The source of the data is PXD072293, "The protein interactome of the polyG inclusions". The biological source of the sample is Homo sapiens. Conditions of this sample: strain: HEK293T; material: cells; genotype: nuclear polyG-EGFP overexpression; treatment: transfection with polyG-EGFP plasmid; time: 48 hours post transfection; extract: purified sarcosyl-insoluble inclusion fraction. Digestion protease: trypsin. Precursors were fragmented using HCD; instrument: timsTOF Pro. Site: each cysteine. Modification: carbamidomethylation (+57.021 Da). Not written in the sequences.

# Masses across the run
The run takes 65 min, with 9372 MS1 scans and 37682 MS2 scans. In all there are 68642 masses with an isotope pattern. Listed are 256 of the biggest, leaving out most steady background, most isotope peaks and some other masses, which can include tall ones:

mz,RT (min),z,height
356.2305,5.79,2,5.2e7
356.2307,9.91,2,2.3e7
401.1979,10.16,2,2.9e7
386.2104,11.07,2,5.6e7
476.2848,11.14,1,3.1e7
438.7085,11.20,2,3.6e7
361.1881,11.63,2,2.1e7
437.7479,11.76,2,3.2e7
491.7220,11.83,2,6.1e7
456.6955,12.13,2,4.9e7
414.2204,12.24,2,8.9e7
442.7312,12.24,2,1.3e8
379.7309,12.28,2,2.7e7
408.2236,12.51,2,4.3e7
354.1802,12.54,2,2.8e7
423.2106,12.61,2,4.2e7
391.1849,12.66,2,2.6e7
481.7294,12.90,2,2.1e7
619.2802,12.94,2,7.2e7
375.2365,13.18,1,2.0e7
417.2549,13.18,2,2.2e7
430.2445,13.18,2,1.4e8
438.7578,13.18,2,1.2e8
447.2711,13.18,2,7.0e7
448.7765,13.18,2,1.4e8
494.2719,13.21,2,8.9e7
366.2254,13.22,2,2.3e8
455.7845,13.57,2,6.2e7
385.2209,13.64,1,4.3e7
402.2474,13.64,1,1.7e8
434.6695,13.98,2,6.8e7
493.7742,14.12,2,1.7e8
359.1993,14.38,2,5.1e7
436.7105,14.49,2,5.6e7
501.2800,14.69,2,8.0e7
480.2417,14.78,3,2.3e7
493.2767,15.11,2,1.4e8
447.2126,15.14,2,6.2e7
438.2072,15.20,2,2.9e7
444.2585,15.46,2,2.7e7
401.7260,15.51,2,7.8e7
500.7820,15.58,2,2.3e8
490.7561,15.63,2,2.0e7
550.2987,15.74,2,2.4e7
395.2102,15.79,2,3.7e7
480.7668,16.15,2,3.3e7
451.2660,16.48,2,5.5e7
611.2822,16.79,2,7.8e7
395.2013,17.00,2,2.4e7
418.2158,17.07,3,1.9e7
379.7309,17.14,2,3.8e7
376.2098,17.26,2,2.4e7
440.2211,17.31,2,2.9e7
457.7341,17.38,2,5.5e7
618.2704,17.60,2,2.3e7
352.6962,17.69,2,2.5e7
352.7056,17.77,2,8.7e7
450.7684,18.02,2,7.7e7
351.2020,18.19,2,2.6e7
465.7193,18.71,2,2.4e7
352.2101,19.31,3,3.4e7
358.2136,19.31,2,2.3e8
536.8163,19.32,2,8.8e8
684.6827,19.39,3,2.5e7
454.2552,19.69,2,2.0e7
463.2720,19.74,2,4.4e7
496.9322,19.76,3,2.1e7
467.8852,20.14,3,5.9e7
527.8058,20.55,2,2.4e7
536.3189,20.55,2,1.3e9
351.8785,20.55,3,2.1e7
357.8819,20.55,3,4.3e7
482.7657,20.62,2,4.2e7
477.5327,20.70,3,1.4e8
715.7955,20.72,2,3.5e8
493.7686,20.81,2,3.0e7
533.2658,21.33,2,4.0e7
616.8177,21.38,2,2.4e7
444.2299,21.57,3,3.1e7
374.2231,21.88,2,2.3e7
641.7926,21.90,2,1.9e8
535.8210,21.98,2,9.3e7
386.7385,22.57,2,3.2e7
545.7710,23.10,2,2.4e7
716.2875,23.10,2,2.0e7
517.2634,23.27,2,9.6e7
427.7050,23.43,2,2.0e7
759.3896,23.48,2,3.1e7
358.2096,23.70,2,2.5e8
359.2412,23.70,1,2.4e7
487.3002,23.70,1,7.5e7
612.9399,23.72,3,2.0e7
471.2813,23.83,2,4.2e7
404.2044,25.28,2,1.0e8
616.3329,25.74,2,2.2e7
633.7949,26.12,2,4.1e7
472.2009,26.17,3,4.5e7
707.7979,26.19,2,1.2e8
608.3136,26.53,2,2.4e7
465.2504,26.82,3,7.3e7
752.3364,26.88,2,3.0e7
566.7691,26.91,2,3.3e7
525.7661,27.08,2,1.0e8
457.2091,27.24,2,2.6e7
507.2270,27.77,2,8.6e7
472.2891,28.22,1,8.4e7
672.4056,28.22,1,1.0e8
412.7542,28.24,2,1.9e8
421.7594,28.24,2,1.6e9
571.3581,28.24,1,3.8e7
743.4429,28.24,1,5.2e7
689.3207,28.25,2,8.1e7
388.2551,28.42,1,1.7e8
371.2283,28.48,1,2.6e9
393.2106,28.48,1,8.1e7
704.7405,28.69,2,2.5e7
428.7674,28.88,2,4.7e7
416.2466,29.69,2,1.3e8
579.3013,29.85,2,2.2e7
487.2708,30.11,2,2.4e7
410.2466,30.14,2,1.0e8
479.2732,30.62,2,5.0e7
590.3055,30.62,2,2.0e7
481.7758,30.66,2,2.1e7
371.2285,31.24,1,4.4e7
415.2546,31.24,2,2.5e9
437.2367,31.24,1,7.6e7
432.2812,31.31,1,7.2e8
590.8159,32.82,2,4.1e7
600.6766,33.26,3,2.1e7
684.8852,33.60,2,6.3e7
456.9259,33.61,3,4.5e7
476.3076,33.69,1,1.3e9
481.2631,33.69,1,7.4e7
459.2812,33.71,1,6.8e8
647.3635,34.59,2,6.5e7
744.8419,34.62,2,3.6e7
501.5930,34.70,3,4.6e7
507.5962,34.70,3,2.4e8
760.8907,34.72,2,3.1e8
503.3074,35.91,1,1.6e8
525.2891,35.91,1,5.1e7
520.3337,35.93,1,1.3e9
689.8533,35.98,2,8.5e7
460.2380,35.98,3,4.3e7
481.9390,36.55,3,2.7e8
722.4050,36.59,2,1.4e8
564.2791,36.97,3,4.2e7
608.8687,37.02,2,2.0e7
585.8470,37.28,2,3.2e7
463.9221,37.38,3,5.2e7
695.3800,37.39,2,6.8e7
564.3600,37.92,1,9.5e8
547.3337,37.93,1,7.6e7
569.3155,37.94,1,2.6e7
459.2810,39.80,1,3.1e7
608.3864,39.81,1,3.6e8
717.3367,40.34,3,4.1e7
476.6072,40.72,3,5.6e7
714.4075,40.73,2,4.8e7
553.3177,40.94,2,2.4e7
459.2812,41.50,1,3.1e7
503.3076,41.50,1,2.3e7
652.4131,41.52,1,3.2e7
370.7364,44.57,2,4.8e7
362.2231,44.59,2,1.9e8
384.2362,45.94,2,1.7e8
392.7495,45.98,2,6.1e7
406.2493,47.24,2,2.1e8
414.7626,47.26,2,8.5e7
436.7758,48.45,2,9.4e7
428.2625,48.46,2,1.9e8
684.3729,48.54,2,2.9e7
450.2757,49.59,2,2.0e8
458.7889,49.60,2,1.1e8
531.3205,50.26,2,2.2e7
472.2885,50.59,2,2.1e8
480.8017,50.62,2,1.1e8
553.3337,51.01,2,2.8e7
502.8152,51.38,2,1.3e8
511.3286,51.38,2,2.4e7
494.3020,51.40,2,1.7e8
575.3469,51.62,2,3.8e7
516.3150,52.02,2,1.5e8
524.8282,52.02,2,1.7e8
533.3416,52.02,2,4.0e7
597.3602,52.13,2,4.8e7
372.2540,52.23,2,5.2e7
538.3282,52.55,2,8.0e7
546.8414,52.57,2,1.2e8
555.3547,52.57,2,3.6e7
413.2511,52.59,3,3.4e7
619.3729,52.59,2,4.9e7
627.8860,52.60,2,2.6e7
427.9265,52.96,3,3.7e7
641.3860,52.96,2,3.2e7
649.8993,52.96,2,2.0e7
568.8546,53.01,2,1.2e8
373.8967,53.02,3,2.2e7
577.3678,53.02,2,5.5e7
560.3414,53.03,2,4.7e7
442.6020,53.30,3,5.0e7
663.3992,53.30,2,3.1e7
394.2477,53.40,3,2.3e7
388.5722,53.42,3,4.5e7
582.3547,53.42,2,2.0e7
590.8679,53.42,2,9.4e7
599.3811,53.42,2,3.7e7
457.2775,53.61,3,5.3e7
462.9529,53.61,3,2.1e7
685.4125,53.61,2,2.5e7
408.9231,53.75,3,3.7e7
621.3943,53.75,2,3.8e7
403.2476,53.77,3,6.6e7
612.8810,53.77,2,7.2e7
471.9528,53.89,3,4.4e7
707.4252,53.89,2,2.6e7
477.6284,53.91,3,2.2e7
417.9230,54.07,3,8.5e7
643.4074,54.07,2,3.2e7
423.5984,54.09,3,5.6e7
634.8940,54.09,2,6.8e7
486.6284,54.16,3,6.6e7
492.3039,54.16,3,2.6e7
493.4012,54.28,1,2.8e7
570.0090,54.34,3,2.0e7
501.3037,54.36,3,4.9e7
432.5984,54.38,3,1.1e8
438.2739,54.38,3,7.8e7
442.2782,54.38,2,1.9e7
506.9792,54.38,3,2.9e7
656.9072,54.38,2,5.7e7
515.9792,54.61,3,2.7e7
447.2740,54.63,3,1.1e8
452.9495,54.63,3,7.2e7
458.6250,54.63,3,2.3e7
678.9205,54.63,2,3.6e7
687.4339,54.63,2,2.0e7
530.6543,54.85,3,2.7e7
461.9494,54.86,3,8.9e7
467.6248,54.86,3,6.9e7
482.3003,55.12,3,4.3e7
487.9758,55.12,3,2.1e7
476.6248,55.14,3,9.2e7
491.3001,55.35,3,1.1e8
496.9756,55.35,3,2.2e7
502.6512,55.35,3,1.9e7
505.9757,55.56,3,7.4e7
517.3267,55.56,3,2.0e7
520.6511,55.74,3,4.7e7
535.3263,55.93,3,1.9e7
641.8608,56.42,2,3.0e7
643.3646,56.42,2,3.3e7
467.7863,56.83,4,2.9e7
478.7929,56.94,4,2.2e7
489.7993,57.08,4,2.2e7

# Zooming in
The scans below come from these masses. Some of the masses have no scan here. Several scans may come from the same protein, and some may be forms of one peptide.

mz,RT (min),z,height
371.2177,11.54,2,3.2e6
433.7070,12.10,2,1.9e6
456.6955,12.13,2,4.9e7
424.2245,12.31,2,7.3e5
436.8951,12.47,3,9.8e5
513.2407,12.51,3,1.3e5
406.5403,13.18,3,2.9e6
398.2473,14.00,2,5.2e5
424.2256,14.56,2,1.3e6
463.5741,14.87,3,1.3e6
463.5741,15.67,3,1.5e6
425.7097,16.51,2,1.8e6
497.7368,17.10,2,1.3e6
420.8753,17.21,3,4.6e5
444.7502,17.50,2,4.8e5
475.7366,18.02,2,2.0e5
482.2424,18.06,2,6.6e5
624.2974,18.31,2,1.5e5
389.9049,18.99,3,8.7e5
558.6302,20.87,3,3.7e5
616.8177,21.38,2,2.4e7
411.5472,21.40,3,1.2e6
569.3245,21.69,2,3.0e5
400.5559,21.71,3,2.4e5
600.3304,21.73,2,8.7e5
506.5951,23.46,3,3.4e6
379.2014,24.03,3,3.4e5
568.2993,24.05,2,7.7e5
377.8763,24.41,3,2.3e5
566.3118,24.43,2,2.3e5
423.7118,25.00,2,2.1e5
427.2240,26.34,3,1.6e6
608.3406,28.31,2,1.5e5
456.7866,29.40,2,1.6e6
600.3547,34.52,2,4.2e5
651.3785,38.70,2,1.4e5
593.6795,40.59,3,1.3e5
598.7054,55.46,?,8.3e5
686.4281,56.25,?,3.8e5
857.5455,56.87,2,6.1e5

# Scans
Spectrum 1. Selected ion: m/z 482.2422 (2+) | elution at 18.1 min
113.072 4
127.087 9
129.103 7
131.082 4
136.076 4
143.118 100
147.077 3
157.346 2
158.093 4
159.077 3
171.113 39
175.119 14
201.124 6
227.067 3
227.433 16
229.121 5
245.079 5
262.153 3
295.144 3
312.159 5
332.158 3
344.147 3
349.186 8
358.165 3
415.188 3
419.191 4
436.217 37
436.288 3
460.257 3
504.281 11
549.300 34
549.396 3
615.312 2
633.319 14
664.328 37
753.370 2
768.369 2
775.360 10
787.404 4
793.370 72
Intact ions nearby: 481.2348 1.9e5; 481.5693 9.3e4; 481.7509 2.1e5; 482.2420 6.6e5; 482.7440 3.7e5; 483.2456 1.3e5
Matched peaks: 175.119 (y1 +R) | 262.153 (y2 +S) | 349.186 (y3 +S) | 436.217 (y4 +S) | 549.300 (y5 +I) | 664.328 (y6 +D) | 793.370 (y7 +E) | 171.113 (b2 +AV) | 158.093 (y1-NH3) | 332.158 (y3-NH3) | 419.191 (y4-NH3) | 775.360 (y7-H2O) | 143.118 (a2) | 201.124 (internal IS) | 227.067 (internal ED-H2O) | 229.121 (internal VE) | 245.079 (internal ED) | 344.147 (internal VED) | 358.165 (internal EDI)
Assignment: AVEDISSSR, 99%

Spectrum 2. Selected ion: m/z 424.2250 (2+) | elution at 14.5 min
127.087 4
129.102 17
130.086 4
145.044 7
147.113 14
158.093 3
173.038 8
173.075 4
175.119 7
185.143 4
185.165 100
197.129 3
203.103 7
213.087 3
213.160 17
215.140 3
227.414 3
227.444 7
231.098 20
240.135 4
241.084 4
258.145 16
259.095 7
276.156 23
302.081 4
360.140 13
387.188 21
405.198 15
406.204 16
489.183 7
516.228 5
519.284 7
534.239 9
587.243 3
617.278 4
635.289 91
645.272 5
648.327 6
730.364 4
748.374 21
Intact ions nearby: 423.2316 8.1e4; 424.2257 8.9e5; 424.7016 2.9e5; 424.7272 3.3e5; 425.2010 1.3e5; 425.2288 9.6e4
Matched peaks: 147.113 (y1 +K) | 276.156 (y2 +E) | 405.198 (y3 +E) | 534.239 (y4 +E) | 635.289 (y5 +T) | 748.374 (y6 +I) | 213.160 (b2 +VI) | 129.102 (y1-H2O) | 130.086 (y1-NH3) | 258.145 (y2-H2O) | 387.188 (y3-H2O) | 516.228 (y4-H2O) | 617.278 (y5-H2O) | 730.364 (y6-H2O) | 185.165 (a2) | 197.129 (internal IT-H2O) | 203.103 (internal TE-CO) | 213.087 (internal TE-H2O) | 215.140 (internal IT) | 231.098 (internal TE) | 241.084 (internal EE-H2O) | 259.095 (internal EE) | 360.140 (internal TEE) | 489.183 (internal TEEE)
Assignment: VITEEEK, 98%

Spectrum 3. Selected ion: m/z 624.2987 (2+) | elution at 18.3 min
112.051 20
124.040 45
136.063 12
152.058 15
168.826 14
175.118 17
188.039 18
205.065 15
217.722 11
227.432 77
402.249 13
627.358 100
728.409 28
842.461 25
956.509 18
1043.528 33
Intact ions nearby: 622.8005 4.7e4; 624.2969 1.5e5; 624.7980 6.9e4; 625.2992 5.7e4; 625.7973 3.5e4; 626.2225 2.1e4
Matched peaks: 175.118 (y1 +R) | 402.249 (y3 +LN) | 627.358 (y5 +PQ) | 728.409 (y6 +T) | 842.461 (y7 +N) | 956.509 (y8 +N) | 1043.528 (y9 +S) | 205.065 (b2 +GM[+15.9949])
Assignment: GM[+15.9949]SNNTPQLNR, 99%

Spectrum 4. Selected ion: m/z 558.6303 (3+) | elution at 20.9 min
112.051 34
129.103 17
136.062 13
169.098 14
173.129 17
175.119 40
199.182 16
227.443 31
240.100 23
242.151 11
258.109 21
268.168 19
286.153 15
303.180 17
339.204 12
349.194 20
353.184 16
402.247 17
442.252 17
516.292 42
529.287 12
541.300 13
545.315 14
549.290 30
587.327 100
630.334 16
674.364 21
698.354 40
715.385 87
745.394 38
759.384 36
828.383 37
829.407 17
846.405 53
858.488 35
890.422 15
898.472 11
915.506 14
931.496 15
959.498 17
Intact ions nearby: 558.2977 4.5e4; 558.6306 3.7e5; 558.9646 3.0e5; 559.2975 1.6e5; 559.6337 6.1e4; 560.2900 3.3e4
Matched peaks: 175.119 (y1 +R) | 303.180 (y2 +Q) | 402.247 (y3 +V) | 516.292 (y4 +N) | 587.327 (y5 +A) | 715.385 (y6 +Q) | 915.506 (y8 +SL) | 442.252 (b3 +RNK[+43.0058]) | 529.287 (b4 +S) | 630.334 (b5 +T) | 759.384 (b6 +E) | 846.405 (b7 +S) | 959.498 (b8 +L) | 286.153 (y2-NH3) | 698.354 (y6-NH3) | 898.472 (y8-NH3) | 828.383 (b7-H2O) | 931.496 (a8) | 242.151 (internal LQ)
Assignment: RNK[+43.0058]STESLQANVQR, 90%

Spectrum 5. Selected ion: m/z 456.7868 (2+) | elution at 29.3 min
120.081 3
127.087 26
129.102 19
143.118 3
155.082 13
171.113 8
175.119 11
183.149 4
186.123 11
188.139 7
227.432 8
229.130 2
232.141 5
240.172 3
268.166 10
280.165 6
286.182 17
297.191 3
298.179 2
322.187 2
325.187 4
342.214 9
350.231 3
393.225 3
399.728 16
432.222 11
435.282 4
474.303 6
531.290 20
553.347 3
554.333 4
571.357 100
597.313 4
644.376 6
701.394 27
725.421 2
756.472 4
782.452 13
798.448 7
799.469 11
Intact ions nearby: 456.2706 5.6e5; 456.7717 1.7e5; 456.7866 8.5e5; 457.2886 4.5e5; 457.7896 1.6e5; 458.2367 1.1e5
Matched peaks: 175.119 (y1 +R) | 474.303 (y4 +SLV) | 571.357 (y5 +P) | 286.182 (y5++) | 171.113 (b2 +LG) | 342.214 (b3 +K[+43.0058]) | 553.347 (y5-H2O) | 554.333 (y5-NH3) | 782.452 (y7-NH3) | 325.187 (b3-NH3) | 143.118 (a2) | 229.130 (internal GK[+43.0058])
Assignment: LGK[+43.0058]PSLVR, 90%

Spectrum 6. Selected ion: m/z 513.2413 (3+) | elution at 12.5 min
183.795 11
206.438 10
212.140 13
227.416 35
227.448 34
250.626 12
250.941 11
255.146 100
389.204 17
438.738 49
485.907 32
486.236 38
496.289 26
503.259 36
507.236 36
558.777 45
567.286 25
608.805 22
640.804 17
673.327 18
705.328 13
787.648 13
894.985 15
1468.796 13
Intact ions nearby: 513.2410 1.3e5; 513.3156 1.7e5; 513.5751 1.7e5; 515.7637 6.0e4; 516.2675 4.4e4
Matched peaks: 389.204 (y7++) | 438.738 (y8++ +V) | 503.259 (y9++ +E) | 567.286 (y10++ +Q) | 640.804 (y11++ +M[+15.9949]) | 705.328 (y12++ +E) | 558.777 (y10-NH3++) | 608.805 (y11-CH4SO++) | 673.327 (y12-CH4SO++) | 507.236 (p-H2O+++)
Assignment: QEM[+15.9949]QEVQSSRSGR, 99%

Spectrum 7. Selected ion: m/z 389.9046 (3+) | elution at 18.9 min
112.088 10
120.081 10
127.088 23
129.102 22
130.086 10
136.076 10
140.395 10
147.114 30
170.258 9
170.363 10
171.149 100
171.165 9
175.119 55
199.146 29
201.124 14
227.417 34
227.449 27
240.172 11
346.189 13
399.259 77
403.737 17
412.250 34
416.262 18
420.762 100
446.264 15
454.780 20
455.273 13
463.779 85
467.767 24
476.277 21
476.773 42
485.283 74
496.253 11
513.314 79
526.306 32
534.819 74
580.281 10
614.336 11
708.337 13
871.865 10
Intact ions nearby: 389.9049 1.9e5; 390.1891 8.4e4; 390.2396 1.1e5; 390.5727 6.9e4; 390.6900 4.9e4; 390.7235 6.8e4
Matched peaks: 175.119 (y1 +R) | 416.262 (y4 +AVA) | 420.762 (y7++ +PK[+43.0058]R) | 485.283 (y8++ +E) | 534.819 (y9++ +V) | 199.146 (b2 +VV) | 476.277 (y8-H2O++) | 476.773 (y8-NH3++) | 526.306 (y9-NH3++) | 171.149 (a2) | 112.088 (Imm-R-NH3)
Assignment: VVEPK[+43.0058]RAVAR, 80%; else something unlisted, 20%

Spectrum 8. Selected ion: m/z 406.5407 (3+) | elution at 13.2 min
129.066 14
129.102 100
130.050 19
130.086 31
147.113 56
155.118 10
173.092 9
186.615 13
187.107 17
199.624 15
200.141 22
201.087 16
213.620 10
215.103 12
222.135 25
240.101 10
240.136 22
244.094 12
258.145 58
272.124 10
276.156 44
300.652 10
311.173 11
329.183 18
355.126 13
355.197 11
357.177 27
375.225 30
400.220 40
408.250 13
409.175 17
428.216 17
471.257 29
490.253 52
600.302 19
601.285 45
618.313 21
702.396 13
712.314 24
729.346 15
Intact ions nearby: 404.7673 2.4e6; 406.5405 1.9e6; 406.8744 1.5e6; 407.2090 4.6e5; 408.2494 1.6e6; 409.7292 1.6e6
Matched peaks: 147.113 (y1 +K) | 276.156 (y2 +E) | 375.225 (y3 +V) | 490.253 (y4 +D) | 618.313 (y5 +Q) | 200.141 (b2 +AK) | 329.183 (b3 +E) | 400.220 (b4 +A) | 471.257 (b5 +A) | 600.302 (b6 +E) | 300.652 (b6++) | 129.102 (y1-H2O) | 130.086 (y1-NH3) | 258.145 (y2-H2O) | 601.285 (y5-NH3) | 729.346 (y6-H2O) | 311.173 (b3-H2O) | 173.092 (internal EA-CO) | 187.107 (internal DV-CO) | 201.087 (internal EA) | 215.103 (internal DV) | 244.094 (internal QD) | 272.124 (internal EAA)
Assignment: AKEAAEQDVEK, 99%

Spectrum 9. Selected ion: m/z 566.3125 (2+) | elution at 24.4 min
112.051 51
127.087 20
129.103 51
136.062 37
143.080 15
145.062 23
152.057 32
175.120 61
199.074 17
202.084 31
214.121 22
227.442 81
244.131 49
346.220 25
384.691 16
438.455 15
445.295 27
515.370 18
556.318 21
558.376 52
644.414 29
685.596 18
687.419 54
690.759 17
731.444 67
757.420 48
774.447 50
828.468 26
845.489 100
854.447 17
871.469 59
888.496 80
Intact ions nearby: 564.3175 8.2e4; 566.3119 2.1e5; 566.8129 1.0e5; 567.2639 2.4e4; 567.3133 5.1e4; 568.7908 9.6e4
Matched peaks: 175.120 (y1 +R) | 346.220 (y2 +K[+43.0058]) | 445.295 (y3 +V) | 558.376 (y4 +L) | 687.419 (y5 +E) | 774.447 (y6 +S) | 888.496 (y7 +N) | 145.062 (b2 +SG) | 244.131 (b3 +V) | 757.420 (y6-NH3) | 871.469 (y7-NH3) | 202.084 (internal NS) | 214.121 (internal VN)
Assignment: SGVNSELVK[+43.0058]R, 90%

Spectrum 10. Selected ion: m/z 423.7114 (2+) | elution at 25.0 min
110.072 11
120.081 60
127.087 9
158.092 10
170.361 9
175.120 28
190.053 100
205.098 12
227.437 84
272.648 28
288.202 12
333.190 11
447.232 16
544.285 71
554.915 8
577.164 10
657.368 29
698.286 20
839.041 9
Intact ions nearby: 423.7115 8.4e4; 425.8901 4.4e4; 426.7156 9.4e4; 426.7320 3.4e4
Matched peaks: 175.120 (y1 +R) | 333.190 (y3 +TG) | 447.232 (y4 +N) | 544.285 (y5 +P) | 272.648 (y5++) | 657.368 (y6 +L) | 190.053 (b1 +[+42.0106]-M[+15.9949]) | 158.092 (y1-NH3)
Assignment: [+42.0106]-M[+15.9949]LPNTGR, 99%

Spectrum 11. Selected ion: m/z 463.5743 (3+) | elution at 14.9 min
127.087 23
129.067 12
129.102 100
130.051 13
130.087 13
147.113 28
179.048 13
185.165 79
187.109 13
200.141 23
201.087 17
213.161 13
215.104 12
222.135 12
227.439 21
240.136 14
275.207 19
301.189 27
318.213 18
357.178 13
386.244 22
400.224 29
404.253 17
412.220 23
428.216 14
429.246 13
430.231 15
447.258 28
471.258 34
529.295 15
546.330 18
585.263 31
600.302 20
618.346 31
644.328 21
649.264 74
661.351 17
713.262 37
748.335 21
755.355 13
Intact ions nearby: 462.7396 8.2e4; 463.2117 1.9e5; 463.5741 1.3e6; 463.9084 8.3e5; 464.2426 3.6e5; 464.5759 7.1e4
Compared with scan 8, this peptide measures about 171.10 Da heavier. Recurring here: that scan's b2, b4, b5, b6 and y1. Moved by the same mass: that scan's y2 to 447.258 (y3 here), y3 to 546.330 (y4 here), y4 to 661.351 (y5 here).
Matched peaks: 147.113 (y1 +K) | 318.213 (y2 +K[+43.0058]) | 447.258 (y3 +E) | 546.330 (y4 +V) | 661.351 (y5 +D) | 200.141 (b2 +AK) | 400.224 (b4 +EA) | 471.258 (b5 +A) | 600.302 (b6 +E) | 129.102 (y1-H2O) | 130.087 (y1-NH3) | 429.246 (y3-H2O) | 430.231 (y3-NH3) | 529.295 (y4-NH3) | 644.328 (y5-NH3) | 301.189 (a3)
Assignment: AKEAAEQDVEK[+43.0058]K, 90%

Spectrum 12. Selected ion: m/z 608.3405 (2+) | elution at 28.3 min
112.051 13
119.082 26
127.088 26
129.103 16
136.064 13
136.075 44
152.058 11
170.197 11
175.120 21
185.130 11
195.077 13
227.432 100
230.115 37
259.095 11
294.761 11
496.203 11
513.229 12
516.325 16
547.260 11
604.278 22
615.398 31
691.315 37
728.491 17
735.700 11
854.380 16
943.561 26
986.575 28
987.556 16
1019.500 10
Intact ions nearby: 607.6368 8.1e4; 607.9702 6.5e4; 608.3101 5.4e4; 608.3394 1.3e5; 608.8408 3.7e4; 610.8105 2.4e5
Matched peaks: 175.120 (y1 +R) | 516.325 (y4 +AK[+43.0058]V) | 615.398 (y5 +V) | 728.491 (y6 +I) | 986.575 (y8 +EE) | 230.115 (b2 +TQ)
Assignment: TQEEIVAK[+43.0058]VR, 85%; else something unlisted, 15%

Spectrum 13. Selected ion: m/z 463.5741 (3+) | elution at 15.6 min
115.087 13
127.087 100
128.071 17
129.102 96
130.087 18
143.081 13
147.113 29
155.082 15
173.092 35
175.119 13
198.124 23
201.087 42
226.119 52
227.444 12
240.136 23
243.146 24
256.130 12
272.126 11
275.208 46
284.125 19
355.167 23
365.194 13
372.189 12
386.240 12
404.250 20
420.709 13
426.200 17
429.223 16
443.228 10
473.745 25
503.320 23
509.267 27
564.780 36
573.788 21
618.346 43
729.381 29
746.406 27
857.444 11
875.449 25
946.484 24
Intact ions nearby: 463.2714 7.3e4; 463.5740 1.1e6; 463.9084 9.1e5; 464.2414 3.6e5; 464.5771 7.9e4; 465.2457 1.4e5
Matched peaks: 147.113 (y1 +K) | 275.208 (y2 +K) | 404.250 (y3 +E) | 503.320 (y4 +V) | 618.346 (y5 +D) | 746.406 (y6 +Q) | 875.449 (y7 +E) | 946.484 (y8 +A) | 473.745 (y8++) | 509.267 (y9++ +A) | 573.788 (y10++ +E) | 243.146 (b2 +AK[+43.0058]) | 372.189 (b3 +E) | 443.228 (b4 +A) | 129.102 (y1-H2O) | 130.087 (y1-NH3) | 386.240 (y3-H2O) | 729.381 (y6-NH3) | 365.194 (y6-NH3++) | 857.444 (y7-H2O) | 429.223 (y7-H2O++) | 564.780 (y10-H2O++) | 226.119 (b2-NH3) | 355.167 (b3-NH3) | 426.200 (b4-NH3) | 115.087 (internal AA-CO) | 143.081 (internal AA) | 173.092 (internal EA-CO) | 201.087 (internal EA) | 272.126 (internal EAA)
Assignment: AK[+43.0058]EAAEQDVEKK, 85%; else [+43.0058]-AKEAAEQDVEKK, 5%
The fragments leave the site open.

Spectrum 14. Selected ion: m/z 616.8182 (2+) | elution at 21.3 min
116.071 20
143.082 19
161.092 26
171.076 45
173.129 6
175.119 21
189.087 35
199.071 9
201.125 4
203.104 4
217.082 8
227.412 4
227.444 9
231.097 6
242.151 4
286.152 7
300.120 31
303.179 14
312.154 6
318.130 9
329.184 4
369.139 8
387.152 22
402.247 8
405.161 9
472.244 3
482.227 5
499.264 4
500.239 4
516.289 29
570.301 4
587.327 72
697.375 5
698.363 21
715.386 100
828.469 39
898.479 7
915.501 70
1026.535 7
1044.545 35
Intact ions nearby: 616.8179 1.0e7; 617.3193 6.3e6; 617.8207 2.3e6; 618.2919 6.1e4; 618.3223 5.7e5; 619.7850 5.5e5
Compared with scan 4, this peptide measures about 441.25 Da lighter. Shared peaks include that scan's y1, y2, y3, y4, y5, y6 and y8. Shifted by that mass: scan 4's b5 to 189.087 (b2 here), b6 to 318.130 (b3 here), b7 to 405.161 (b4 here).
Matched peaks: 175.119 (y1 +R) | 303.179 (y2 +Q) | 402.247 (y3 +V) | 516.289 (y4 +N) | 587.327 (y5 +A) | 715.386 (y6 +Q) | 828.469 (y7 +L) | 915.501 (y8 +S) | 1044.545 (y9 +E) | 189.087 (b2 +ST) | 318.130 (b3 +E) | 405.161 (b4 +S) | 286.152 (y2-NH3) | 499.264 (y4-NH3) | 570.301 (y5-NH3) | 698.363 (y6-NH3) | 898.479 (y8-NH3) | 1026.535 (y9-H2O) | 171.076 (b2-H2O) | 300.120 (b3-H2O) | 387.152 (b4-H2O) | 500.239 (b5-H2O) | 161.092 (a2) | 173.129 (internal SL-CO) | 199.071 (internal ES-H2O) | 201.125 (internal SL) | 203.104 (internal TE-CO) | 217.082 (internal ES) | 231.097 (internal TE) | 242.151 (internal LQ) | 329.184 (internal SLQ)
Assignment: STESLQANVQR, 99%

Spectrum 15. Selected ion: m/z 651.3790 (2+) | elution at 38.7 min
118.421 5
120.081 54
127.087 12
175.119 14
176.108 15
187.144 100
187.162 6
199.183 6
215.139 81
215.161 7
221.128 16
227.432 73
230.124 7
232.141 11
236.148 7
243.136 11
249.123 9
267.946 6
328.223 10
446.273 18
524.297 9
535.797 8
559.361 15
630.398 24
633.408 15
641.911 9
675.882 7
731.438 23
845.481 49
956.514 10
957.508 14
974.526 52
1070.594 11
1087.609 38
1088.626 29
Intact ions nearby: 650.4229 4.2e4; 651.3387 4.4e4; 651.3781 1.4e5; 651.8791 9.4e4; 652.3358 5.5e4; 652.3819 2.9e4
Matched peaks: 175.119 (y1 +R) | 232.141 (y2 +G) | 446.273 (y4 +TI) | 559.361 (y5 +I) | 630.398 (y6 +A) | 731.438 (y7 +T) | 845.481 (y8 +N) | 974.526 (y9 +E) | 1087.609 (y10 +L) | 215.139 (b2 +TL) | 328.223 (b3 +L) | 957.508 (b9) | 1070.594 (b10 +I) | 956.514 (y9-H2O) | 535.797 (y10-NH3++) | 187.144 (a2)
Assignment: TLLENTAITIGR, 99%

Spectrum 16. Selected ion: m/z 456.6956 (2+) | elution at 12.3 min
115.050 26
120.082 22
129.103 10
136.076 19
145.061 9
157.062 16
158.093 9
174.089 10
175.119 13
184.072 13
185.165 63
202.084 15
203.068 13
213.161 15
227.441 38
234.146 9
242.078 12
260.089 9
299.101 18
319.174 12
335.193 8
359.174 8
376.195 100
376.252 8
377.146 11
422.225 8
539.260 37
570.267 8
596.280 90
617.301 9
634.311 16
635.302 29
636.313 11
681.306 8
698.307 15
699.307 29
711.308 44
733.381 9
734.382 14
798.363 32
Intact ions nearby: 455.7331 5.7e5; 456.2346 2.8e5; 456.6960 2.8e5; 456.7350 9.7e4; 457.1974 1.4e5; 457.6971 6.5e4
Matched peaks: 175.119 (y1 +R) | 319.174 (y3 +SG) | 376.195 (y4 +G) | 539.260 (y5 +Y) | 596.280 (y6 +G) | 711.308 (y7 +D) | 115.050 (b2 +GG) | 202.084 (b3 +S) | 158.093 (y1-NH3) | 184.072 (b3-H2O) | 299.101 (b4-H2O) | 174.089 (a3) | 145.061 (internal GS) | 203.068 (internal SD) | 242.078 (internal GSD-H2O) | 260.089 (internal GSD) | 136.076 (Imm-Y)
Assignment: GGSDGYGSGR, 99%

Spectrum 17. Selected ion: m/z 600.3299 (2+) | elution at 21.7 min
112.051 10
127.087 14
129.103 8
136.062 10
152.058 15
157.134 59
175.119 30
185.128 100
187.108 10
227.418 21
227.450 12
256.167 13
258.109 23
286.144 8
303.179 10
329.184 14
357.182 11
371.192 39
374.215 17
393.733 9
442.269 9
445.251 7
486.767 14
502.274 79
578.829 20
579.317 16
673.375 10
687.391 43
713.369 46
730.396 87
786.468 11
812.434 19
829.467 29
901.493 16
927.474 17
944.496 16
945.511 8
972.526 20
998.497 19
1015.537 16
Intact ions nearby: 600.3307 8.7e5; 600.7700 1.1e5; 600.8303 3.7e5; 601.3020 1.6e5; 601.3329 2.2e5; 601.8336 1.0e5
Matched peaks: 175.119 (y1 +R) | 303.179 (y2 +Q) | 374.215 (y3 +A) | 445.251 (y4 +A) | 502.274 (y5 +G) | 673.375 (y6 +K[+43.0058]) | 730.396 (y7 +G) | 829.467 (y8 +V) | 944.496 (y9 +D) | 1015.537 (y10 +A) | 185.128 (b2 +LA) | 256.167 (b3 +A) | 371.192 (b4 +D) | 713.369 (y7-NH3) | 812.434 (y8-NH3) | 927.474 (y9-NH3) | 998.497 (y10-NH3) | 157.134 (a2) | 258.109 (internal AAD)
Assignment: LAADVGK[+43.0058]GAAQR, 90%

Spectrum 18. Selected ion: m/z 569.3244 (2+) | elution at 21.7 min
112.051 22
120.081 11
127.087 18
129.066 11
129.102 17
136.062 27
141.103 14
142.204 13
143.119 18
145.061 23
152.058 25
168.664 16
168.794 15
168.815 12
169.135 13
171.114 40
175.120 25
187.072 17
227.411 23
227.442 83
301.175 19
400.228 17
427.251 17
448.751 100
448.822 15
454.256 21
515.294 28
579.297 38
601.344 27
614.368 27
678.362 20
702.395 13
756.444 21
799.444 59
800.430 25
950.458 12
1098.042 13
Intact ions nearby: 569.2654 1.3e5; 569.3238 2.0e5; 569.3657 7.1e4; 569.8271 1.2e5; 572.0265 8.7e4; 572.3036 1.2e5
Matched peaks: 175.120 (y1 +R) | 601.344 (y5) | 301.175 (y5++) | 702.395 (y6 +T) | 799.444 (y7 +P) | 400.228 (y7++) | 448.751 (y8++ +P) | 171.114 (b2 +AV) | 143.119 (a2)
Assignment: AVAPPTPASK[+43.0058]R, 90%

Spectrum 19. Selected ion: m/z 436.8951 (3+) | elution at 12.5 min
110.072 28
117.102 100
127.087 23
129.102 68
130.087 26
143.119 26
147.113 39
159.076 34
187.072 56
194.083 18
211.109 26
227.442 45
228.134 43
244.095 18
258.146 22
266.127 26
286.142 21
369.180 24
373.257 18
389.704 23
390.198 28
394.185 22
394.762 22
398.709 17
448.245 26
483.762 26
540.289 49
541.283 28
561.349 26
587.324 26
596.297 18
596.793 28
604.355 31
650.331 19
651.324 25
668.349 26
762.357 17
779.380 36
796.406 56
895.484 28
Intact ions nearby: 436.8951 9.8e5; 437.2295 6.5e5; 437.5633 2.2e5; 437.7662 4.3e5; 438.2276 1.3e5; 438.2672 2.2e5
Matched peaks: 147.113 (y1 +K) | 540.289 (y4 +HQQ) | 668.349 (y5 +Q) | 796.406 (y6 +Q) | 398.709 (y6++) | 895.484 (y7 +V) | 448.245 (y7++) | 483.762 (y8++ +A) | 541.283 (y9++ +D) | 228.134 (b2 +VQ) | 129.102 (y1-H2O) | 130.087 (y1-NH3) | 258.146 (y2-NH3) | 651.324 (y5-NH3) | 779.380 (y6-NH3) | 390.198 (y6-NH3++) | 596.297 (y10-H2O++) | 596.793 (y10-NH3++) | 211.109 (b2-NH3) | 159.076 (internal DA-CO) | 187.072 (internal DA) | 244.095 (internal QD) | 266.127 (internal QH) | 286.142 (internal DAV) | 394.185 (internal QQH) | 110.072 (Imm-H)
Assignment: VQDAVQQHQQK, 99%

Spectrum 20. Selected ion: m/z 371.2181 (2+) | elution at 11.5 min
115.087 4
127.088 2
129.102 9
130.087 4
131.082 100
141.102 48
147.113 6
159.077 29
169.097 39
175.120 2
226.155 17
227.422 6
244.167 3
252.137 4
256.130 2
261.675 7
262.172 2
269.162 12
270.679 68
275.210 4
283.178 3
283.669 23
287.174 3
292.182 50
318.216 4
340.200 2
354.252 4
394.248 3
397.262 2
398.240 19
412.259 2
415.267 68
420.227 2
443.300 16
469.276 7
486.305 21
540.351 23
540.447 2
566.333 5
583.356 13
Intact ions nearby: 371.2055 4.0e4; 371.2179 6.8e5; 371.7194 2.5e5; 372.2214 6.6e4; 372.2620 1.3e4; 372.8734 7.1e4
Matched peaks: 147.113 (y1 +K) | 318.216 (y2 +K[+43.0058]) | 415.267 (y3 +P) | 486.305 (y4 +A) | 583.356 (y5 +P) | 292.182 (y5++) | 159.077 (b2 +SA) | 256.130 (b3 +P) | 129.102 (y1-H2O) | 130.087 (y1-NH3) | 398.240 (y3-NH3) | 469.276 (y4-NH3) | 566.333 (y5-NH3) | 283.669 (y5-NH3++) | 131.082 (a2) | 141.102 (internal AP-CO) | 169.097 (internal AP) | 269.162 (internal PK[+43.0058]) | 340.200 (internal APK[+43.0058])
Assignment: SAPAPK[+43.0058]K, 90%

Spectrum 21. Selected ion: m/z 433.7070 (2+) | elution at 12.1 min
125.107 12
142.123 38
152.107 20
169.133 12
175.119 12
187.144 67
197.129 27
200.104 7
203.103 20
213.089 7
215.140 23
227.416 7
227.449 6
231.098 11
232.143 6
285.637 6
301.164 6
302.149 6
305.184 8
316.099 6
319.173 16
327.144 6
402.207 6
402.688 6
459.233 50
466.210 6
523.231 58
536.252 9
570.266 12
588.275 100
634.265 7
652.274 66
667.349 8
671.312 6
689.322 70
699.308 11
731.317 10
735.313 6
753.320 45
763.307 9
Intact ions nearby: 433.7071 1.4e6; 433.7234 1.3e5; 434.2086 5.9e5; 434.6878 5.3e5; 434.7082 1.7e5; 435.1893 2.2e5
Matched peaks: 175.119 (y1 +R) | 232.143 (y2 +G) | 319.173 (y3 +S) | 466.210 (y4 +M[+15.9949]) | 523.231 (y5 +G) | 652.274 (y6 +E) | 753.320 (y7 +T) | 215.140 (b2 +LT) | 301.164 (y3-H2O) | 302.149 (y3-NH3) | 459.233 (y5-CH4SO) | 588.275 (y6-CH4SO) | 634.265 (y6-H2O) | 689.322 (y7-CH4SO) | 735.313 (y7-H2O) | 197.129 (b2-H2O) | 187.144 (a2) | 203.103 (internal TE-CO) | 213.089 (internal TE-H2O) | 231.098 (internal TE)
Assignment: LTEGM[+15.9949]SGR, 99%

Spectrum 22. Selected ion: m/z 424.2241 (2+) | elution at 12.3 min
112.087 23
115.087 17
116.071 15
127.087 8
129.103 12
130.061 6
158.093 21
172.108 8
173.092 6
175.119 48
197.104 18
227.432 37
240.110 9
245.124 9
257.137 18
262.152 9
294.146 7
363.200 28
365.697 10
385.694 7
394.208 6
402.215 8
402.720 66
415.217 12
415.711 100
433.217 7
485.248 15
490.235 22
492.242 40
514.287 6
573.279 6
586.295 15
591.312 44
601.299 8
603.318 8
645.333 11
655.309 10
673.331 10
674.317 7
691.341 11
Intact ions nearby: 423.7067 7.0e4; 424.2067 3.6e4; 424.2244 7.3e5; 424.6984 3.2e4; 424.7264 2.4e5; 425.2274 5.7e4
Matched peaks: 175.119 (y1 +R) | 262.152 (y2 +S) | 363.200 (y3 +T) | 492.242 (y4 +E) | 591.312 (y5 +V) | 257.137 (b2 +[+43.0058]-GR) | 485.248 (b4 +VE) | 586.295 (b5 +T) | 673.331 (b6 +S) | 158.093 (y1-NH3) | 245.124 (y2-NH3) | 365.697 (y6-NH3++) | 240.110 (b2-NH3) | 645.333 (a6) | 415.217 (p-H2O++) | 415.711 (p-NH3++) | 112.087 (Imm-R-NH3)
Assignment: [+43.0058]-GRVETSR, 85%; else something unlisted, 15%

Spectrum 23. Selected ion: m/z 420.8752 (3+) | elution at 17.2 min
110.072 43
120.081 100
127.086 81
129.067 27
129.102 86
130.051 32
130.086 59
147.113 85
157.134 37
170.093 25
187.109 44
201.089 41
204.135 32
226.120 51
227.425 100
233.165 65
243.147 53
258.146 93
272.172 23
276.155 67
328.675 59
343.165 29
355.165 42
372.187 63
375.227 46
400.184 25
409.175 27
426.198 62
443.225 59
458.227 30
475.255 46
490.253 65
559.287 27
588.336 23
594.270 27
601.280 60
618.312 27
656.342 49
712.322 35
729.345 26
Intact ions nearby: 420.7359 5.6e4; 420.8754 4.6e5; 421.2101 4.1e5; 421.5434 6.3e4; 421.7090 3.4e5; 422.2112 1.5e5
Relative to scan 8, this peptide measures about 43.00 Da heavier. Recurring here: that scan's y1, y2, y3, y4 and y5. Moved by the same mass: that scan's b2 to 243.147, b3 to 372.187, b4 to 443.225.
Matched peaks: 147.113 (y1 +K) | 276.155 (y2 +E) | 375.227 (y3 +V) | 490.253 (y4 +D) | 618.312 (y5 +Q) | 243.147 (b2 +AK[+43.0058]) | 372.187 (b3 +E) | 443.225 (b4 +A) | 129.102 (y1-H2O) | 130.086 (y1-NH3) | 258.146 (y2-H2O) | 601.280 (y5-NH3) | 729.345 (y6-H2O) | 226.120 (b2-NH3) | 355.165 (b3-NH3) | 426.198 (b4-NH3) | 201.089 (internal EA) | 400.184 (internal AAEQ)
Assignment: AK[+43.0058]EAAEQDVEK, 65%; else [+43.0058]-AKEAAEQDVEK, 25%
The fragments leave the site open.

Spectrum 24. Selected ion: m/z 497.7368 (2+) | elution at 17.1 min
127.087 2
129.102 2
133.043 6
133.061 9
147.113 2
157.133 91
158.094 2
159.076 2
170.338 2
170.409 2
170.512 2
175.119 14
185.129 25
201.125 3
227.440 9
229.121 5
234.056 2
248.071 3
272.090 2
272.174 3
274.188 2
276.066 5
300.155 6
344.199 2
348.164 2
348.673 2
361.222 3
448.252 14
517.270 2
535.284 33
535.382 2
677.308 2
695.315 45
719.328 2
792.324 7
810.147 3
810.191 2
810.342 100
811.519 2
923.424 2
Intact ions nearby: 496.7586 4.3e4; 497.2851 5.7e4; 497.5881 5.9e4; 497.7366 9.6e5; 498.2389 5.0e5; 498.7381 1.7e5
Matched peaks: 175.119 (y1 +R) | 274.188 (y2 +V) | 361.222 (y3 +S) | 448.252 (y4 +S) | 535.284 (y5 +S) | 695.315 (y6 +C) | 348.164 (y6++) | 810.342 (y7 +D) | 923.424 (y8 +L) | 185.129 (b2 +AL) | 300.155 (b3 +D) | 158.094 (y1-NH3) | 517.270 (y5-H2O) | 677.308 (y6-H2O) | 792.324 (y7-H2O) | 157.133 (a2) | 201.125 (internal LD-CO) | 229.121 (internal LD) | 248.071 (internal CS) | 276.066 (internal DC) | 133.043 (Imm-C(cam))
Assignment: ALDCSSSVR, 99%

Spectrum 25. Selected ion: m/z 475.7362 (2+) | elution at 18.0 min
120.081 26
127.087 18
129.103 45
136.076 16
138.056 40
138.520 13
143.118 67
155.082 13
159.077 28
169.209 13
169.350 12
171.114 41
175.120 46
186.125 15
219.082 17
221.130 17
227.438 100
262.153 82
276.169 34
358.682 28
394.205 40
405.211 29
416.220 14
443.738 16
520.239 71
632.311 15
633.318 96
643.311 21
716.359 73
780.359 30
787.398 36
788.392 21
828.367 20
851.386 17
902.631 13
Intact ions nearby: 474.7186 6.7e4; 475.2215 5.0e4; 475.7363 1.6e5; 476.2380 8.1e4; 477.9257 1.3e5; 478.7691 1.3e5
Matched peaks: 175.120 (y1 +R) | 276.169 (y2 +T) | 405.211 (y3 +E) | 520.239 (y4 +D) | 633.318 (y5 +I) | 780.359 (y6 +M[+15.9949]) | 171.114 (b2 +VA) | 716.359 (y6-CH4SO) | 787.398 (y7-CH4SO) | 143.118 (a2) | 443.738 (p-CH4SO++)
Assignment: VAM[+15.9949]IDETR, 99%

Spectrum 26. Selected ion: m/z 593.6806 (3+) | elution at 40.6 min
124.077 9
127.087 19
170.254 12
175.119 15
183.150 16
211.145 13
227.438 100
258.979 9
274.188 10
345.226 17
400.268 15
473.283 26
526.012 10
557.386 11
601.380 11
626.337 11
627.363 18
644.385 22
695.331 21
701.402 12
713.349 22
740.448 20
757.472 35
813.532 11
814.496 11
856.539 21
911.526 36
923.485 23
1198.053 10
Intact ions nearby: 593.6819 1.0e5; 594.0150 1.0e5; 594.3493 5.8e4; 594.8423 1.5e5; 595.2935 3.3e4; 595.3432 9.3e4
Matched peaks: 175.119 (y1 +R) | 274.188 (y2 +V) | 345.226 (y3 +A) | 473.283 (y4 +Q) | 644.385 (y5 +K[+43.0058]) | 757.472 (y6 +L) | 856.539 (y7 +V) | 211.145 (b2 +LP) | 713.349 (b7) | 923.485 (b9 +PL) | 627.363 (y5-NH3) | 740.448 (y6-NH3) | 695.331 (b7-H2O) | 183.150 (a2)
Assignment: LPEASQSPLVLK[+43.0058]QAVR, 90%

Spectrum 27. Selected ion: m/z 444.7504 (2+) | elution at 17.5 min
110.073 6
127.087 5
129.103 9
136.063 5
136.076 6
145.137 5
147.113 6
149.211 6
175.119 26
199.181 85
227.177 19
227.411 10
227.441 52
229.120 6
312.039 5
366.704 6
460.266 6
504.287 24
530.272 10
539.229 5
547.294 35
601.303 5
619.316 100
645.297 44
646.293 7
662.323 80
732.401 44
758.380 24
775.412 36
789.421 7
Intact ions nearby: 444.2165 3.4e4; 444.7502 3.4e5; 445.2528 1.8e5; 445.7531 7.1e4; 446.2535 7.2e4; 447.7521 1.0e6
Matched peaks: 175.119 (y1 +R) | 460.266 (y3 +NK[+43.0058]) | 547.294 (y4 +S) | 662.323 (y5 +D) | 775.412 (y6 +L) | 227.177 (b2 +IL) | 530.272 (y4-NH3) | 645.297 (y5-NH3) | 758.380 (y6-NH3) | 199.181 (a2) | 229.120 (internal LD)
Assignment: ILDSNK[+43.0058]R, 90%

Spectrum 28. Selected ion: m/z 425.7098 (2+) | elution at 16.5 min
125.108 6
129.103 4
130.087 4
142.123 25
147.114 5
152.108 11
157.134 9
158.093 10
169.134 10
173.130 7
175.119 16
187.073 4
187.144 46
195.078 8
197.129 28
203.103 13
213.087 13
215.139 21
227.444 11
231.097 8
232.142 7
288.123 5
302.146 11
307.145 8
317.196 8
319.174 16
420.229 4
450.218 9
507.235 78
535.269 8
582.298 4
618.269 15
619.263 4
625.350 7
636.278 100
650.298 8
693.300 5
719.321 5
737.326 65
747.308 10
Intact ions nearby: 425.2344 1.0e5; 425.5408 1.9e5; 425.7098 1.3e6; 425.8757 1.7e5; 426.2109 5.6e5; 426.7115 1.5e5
Against scan 21, this peptide measures about 15.99 Da lighter. Shared peaks include that scan's b2, y1, y2 and y3. Moved by the same mass: that scan's y4 to 450.218, y5 to 507.235, y6 to 636.278, y7 to 737.326.
Matched peaks: 175.119 (y1 +R) | 232.142 (y2 +G) | 319.174 (y3 +S) | 450.218 (y4 +M) | 507.235 (y5 +G) | 636.278 (y6 +E) | 737.326 (y7 +T) | 215.139 (b2 +LT) | 158.093 (y1-NH3) | 302.146 (y3-NH3) | 618.269 (y6-H2O) | 719.321 (y7-H2O) | 197.129 (b2-H2O) | 187.144 (a2) | 187.073 (internal EG) | 203.103 (internal TE-CO) | 213.087 (internal TE-H2O) | 231.097 (internal TE)
Assignment: LTEGMSGR, 99%

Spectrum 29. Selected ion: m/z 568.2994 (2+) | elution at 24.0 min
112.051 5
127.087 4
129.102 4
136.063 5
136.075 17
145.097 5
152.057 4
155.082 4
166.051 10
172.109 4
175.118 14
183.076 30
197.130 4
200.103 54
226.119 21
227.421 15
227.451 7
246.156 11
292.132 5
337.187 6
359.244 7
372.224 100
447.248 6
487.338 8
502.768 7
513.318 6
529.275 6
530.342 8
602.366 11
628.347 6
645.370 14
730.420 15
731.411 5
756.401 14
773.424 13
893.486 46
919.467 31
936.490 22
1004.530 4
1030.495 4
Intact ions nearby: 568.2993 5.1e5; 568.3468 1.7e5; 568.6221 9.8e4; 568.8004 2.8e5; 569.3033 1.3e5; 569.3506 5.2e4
Matched peaks: 175.118 (y1 +R) | 246.156 (y2 +A) | 359.244 (y3 +L) | 530.342 (y4 +K[+43.0058]) | 645.370 (y5 +D) | 773.424 (y6 +Q) | 936.490 (y7 +Y) | 200.103 (b2 +AQ) | 513.318 (y4-NH3) | 628.347 (y5-NH3) | 756.401 (y6-NH3) | 919.467 (y7-NH3) | 183.076 (b2-NH3) | 172.109 (a2) | 292.132 (internal QY) | 136.075 (Imm-Y)
Assignment: AQYQDK[+43.0058]LAR, 90%

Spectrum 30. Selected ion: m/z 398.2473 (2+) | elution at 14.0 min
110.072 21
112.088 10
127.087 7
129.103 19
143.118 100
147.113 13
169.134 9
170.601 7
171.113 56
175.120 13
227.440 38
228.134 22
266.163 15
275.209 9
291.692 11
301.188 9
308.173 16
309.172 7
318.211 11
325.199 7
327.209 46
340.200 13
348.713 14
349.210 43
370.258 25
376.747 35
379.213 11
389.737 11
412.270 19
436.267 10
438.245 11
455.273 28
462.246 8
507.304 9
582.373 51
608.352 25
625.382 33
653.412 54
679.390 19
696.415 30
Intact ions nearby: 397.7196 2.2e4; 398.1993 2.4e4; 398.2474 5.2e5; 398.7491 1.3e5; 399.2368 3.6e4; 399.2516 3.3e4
Matched peaks: 147.113 (y1 +K) | 318.211 (y2 +K[+43.0058]) | 455.273 (y3 +H) | 625.382 (y5 +GI) | 696.415 (y6 +A) | 348.713 (y6++) | 171.113 (b2 +VA) | 228.134 (b3 +G) | 129.103 (y1-H2O) | 301.188 (y2-NH3) | 438.245 (y3-NH3) | 608.352 (y5-NH3) | 679.390 (y6-NH3) | 340.200 (y6-NH3++) | 143.118 (a2) | 389.737 (p-NH3++) | 308.173 (internal GIH) | 379.213 (internal AGIH) | 110.072 (Imm-H)
Assignment: VAGIHK[+43.0058]K, 90%

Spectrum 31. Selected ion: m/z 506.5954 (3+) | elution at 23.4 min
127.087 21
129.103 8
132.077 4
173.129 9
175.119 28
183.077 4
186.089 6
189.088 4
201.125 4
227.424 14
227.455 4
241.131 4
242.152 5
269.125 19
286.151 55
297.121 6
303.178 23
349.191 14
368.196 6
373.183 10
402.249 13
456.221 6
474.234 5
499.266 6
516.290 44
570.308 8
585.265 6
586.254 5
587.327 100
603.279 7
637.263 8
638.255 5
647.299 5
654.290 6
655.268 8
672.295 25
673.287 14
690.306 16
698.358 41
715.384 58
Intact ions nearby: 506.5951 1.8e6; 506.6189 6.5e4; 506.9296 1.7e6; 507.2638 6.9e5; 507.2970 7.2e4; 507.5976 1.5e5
Compared with scan 4, this peptide measures about 156.10 Da lighter. Recurring here: scan 4's y1, y2, y3, y4, y5 and y6. Shifted by that mass: that scan's b3 to 286.151 (b2 here), b4 to 373.183 (b3 here), b5 to 474.234 (b4 here), b6 to 603.279 (b5 here), b7 to 690.306 (b6 here).
Matched peaks: 175.119 (y1 +R) | 303.178 (y2 +Q) | 402.249 (y3 +V) | 516.290 (y4 +N) | 587.327 (y5 +A) | 715.384 (y6 +Q) | 286.151 (b2 +NK[+43.0058]) | 373.183 (b3 +S) | 474.234 (b4 +T) | 603.279 (b5 +E) | 690.306 (b6 +S) | 499.266 (y4-NH3) | 698.358 (y6-NH3) | 269.125 (b2-NH3) | 456.221 (b4-H2O) | 585.265 (b5-H2O) | 672.295 (b6-H2O) | 173.129 (internal SL-CO) | 186.089 (internal AN) | 189.088 (internal ST) | 201.125 (internal SL) | 242.152 (internal LQ)
Assignment: NK[+43.0058]STESLQANVQR, 55%; else [+43.0058]-NKSTESLQANVQR, 35%
The fragments leave the site open.

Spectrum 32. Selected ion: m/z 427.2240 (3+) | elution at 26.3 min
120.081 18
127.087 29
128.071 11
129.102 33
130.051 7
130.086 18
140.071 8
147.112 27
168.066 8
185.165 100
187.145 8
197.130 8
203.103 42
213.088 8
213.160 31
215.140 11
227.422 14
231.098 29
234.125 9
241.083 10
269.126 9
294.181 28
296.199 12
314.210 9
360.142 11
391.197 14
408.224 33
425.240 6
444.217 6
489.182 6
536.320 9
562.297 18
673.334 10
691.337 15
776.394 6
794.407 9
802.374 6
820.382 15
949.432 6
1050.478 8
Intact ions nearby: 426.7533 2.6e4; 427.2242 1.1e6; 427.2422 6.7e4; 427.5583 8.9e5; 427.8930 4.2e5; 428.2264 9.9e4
Matched peaks: -
Assignment: none found

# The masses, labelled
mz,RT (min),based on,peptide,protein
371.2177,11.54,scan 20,SAPAPK[+43.0058]K,H2BC12 (or a close relative)
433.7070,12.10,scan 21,LTEGM[+15.9949]SGR,ATAD3A (or a close relative)
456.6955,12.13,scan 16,GGSDGYGSGR,HNRNPA2B1
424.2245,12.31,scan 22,[+43.0058]-GRVETSR,MATR3
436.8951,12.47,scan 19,VQDAVQQHQQK,ATAD3A
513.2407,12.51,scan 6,QEM[+15.9949]QEVQSSRSGR,HNRNPA2B1
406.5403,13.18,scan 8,AKEAAEQDVEK,RPL13
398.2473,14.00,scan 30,VAGIHK[+43.0058]K,RPL13
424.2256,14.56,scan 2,VITEEEK,RPL13 (or a close relative)
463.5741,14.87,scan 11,AKEAAEQDVEK[+43.0058]K,RPL13
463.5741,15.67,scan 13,AK[+43.0058]EAAEQDVEKK (site uncertain),RPL13
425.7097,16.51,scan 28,LTEGMSGR,ATAD3A (or a close relative)
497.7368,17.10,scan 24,ALDCSSSVR,MTA1 (or a close relative)
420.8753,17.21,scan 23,AK[+43.0058]EAAEQDVEK (site uncertain),RPL13
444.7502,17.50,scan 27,ILDSNK[+43.0058]R,TNPO1
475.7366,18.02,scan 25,VAM[+15.9949]IDETR,IMMT
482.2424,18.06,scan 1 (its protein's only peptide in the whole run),AVEDISSSR,BIRC2 (rests on one peptide)
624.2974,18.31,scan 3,GM[+15.9949]SNNTPQLNR,CNOT2
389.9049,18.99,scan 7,VVEPK[+43.0058]RAVAR (uncertain),"HNRNPA2B1, if the peptide is right"
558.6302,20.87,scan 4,RNK[+43.0058]STESLQANVQR,RPL13
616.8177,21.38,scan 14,STESLQANVQR,RPL13
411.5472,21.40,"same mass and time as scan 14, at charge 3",STESLQANVQR,RPL13
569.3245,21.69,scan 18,AVAPPTPASK[+43.0058]R,CBX2
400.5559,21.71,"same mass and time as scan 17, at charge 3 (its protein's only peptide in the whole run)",LAADVGK[+43.0058]GAAQR,SLC25A4 (rests on one peptide)
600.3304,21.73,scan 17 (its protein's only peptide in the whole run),LAADVGK[+43.0058]GAAQR,SLC25A4 (rests on one peptide)
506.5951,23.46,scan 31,NK[+43.0058]STESLQANVQR (site uncertain),RPL13
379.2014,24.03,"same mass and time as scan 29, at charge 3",AQYQDK[+43.0058]LAR,ATAD3A (or a close relative)
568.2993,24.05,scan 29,AQYQDK[+43.0058]LAR,ATAD3A (or a close relative)
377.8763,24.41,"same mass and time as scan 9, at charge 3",SGVNSELVK[+43.0058]R,DEK
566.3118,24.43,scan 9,SGVNSELVK[+43.0058]R,DEK
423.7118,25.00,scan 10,[+42.0106]-M[+15.9949]LPNTGR,HSDL2
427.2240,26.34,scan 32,not assigned,-
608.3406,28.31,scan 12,TQEEIVAK[+43.0058]VR,PDIA4
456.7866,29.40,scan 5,LGK[+43.0058]PSLVR,ATAD3A (or a close relative)
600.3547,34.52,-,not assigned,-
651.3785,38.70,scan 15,TLLENTAITIGR,TNPO1
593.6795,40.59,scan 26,LPEASQSPLVLK[+43.0058]QAVR,MTA1
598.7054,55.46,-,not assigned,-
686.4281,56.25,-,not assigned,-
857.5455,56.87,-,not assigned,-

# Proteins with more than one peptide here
- Scans 2, 4, 8, 11, 13, 14, 23, 30 and 31: 7 peptides of Large ribosomal subunit protein eL13 (RPL13, P26373). These scans cover residues 83-89, 103-116, 168-174 and 199-210 of its 211 residues. 1 of the peptides could also come from a close relative.
- Scans 5, 19, 21, 28 and 29: 4 peptides of ATPase family AAA domain-containing protein 3A (ATAD3A, Q9NVI7). These scans cover residues 130-138, 279-286, 521-528 and 558-568 of its 586 residues. 3 of the peptides could also come from a close relative.
- Scans 6 and 16: 2 peptides of Heterogeneous nuclear ribonucleoproteins A2/B1 (HNRNPA2B1, P22626). These scans cover residues 191-203 and 229-238 of its 353 residues. Scan 7 may belong here too.
- Scans 15 and 27: 2 peptides of Transportin-1 (TNPO1, Q92973). These scans cover residues 497-503 and 774-785 of its 898 residues.
- Scans 24 and 26: 2 peptides of Metastasis-associated protein MTA1 (MTA1, Q13330). These scans cover residues 226-234 and 516-531 of its 715 residues. 1 of the peptides could also come from a close relative.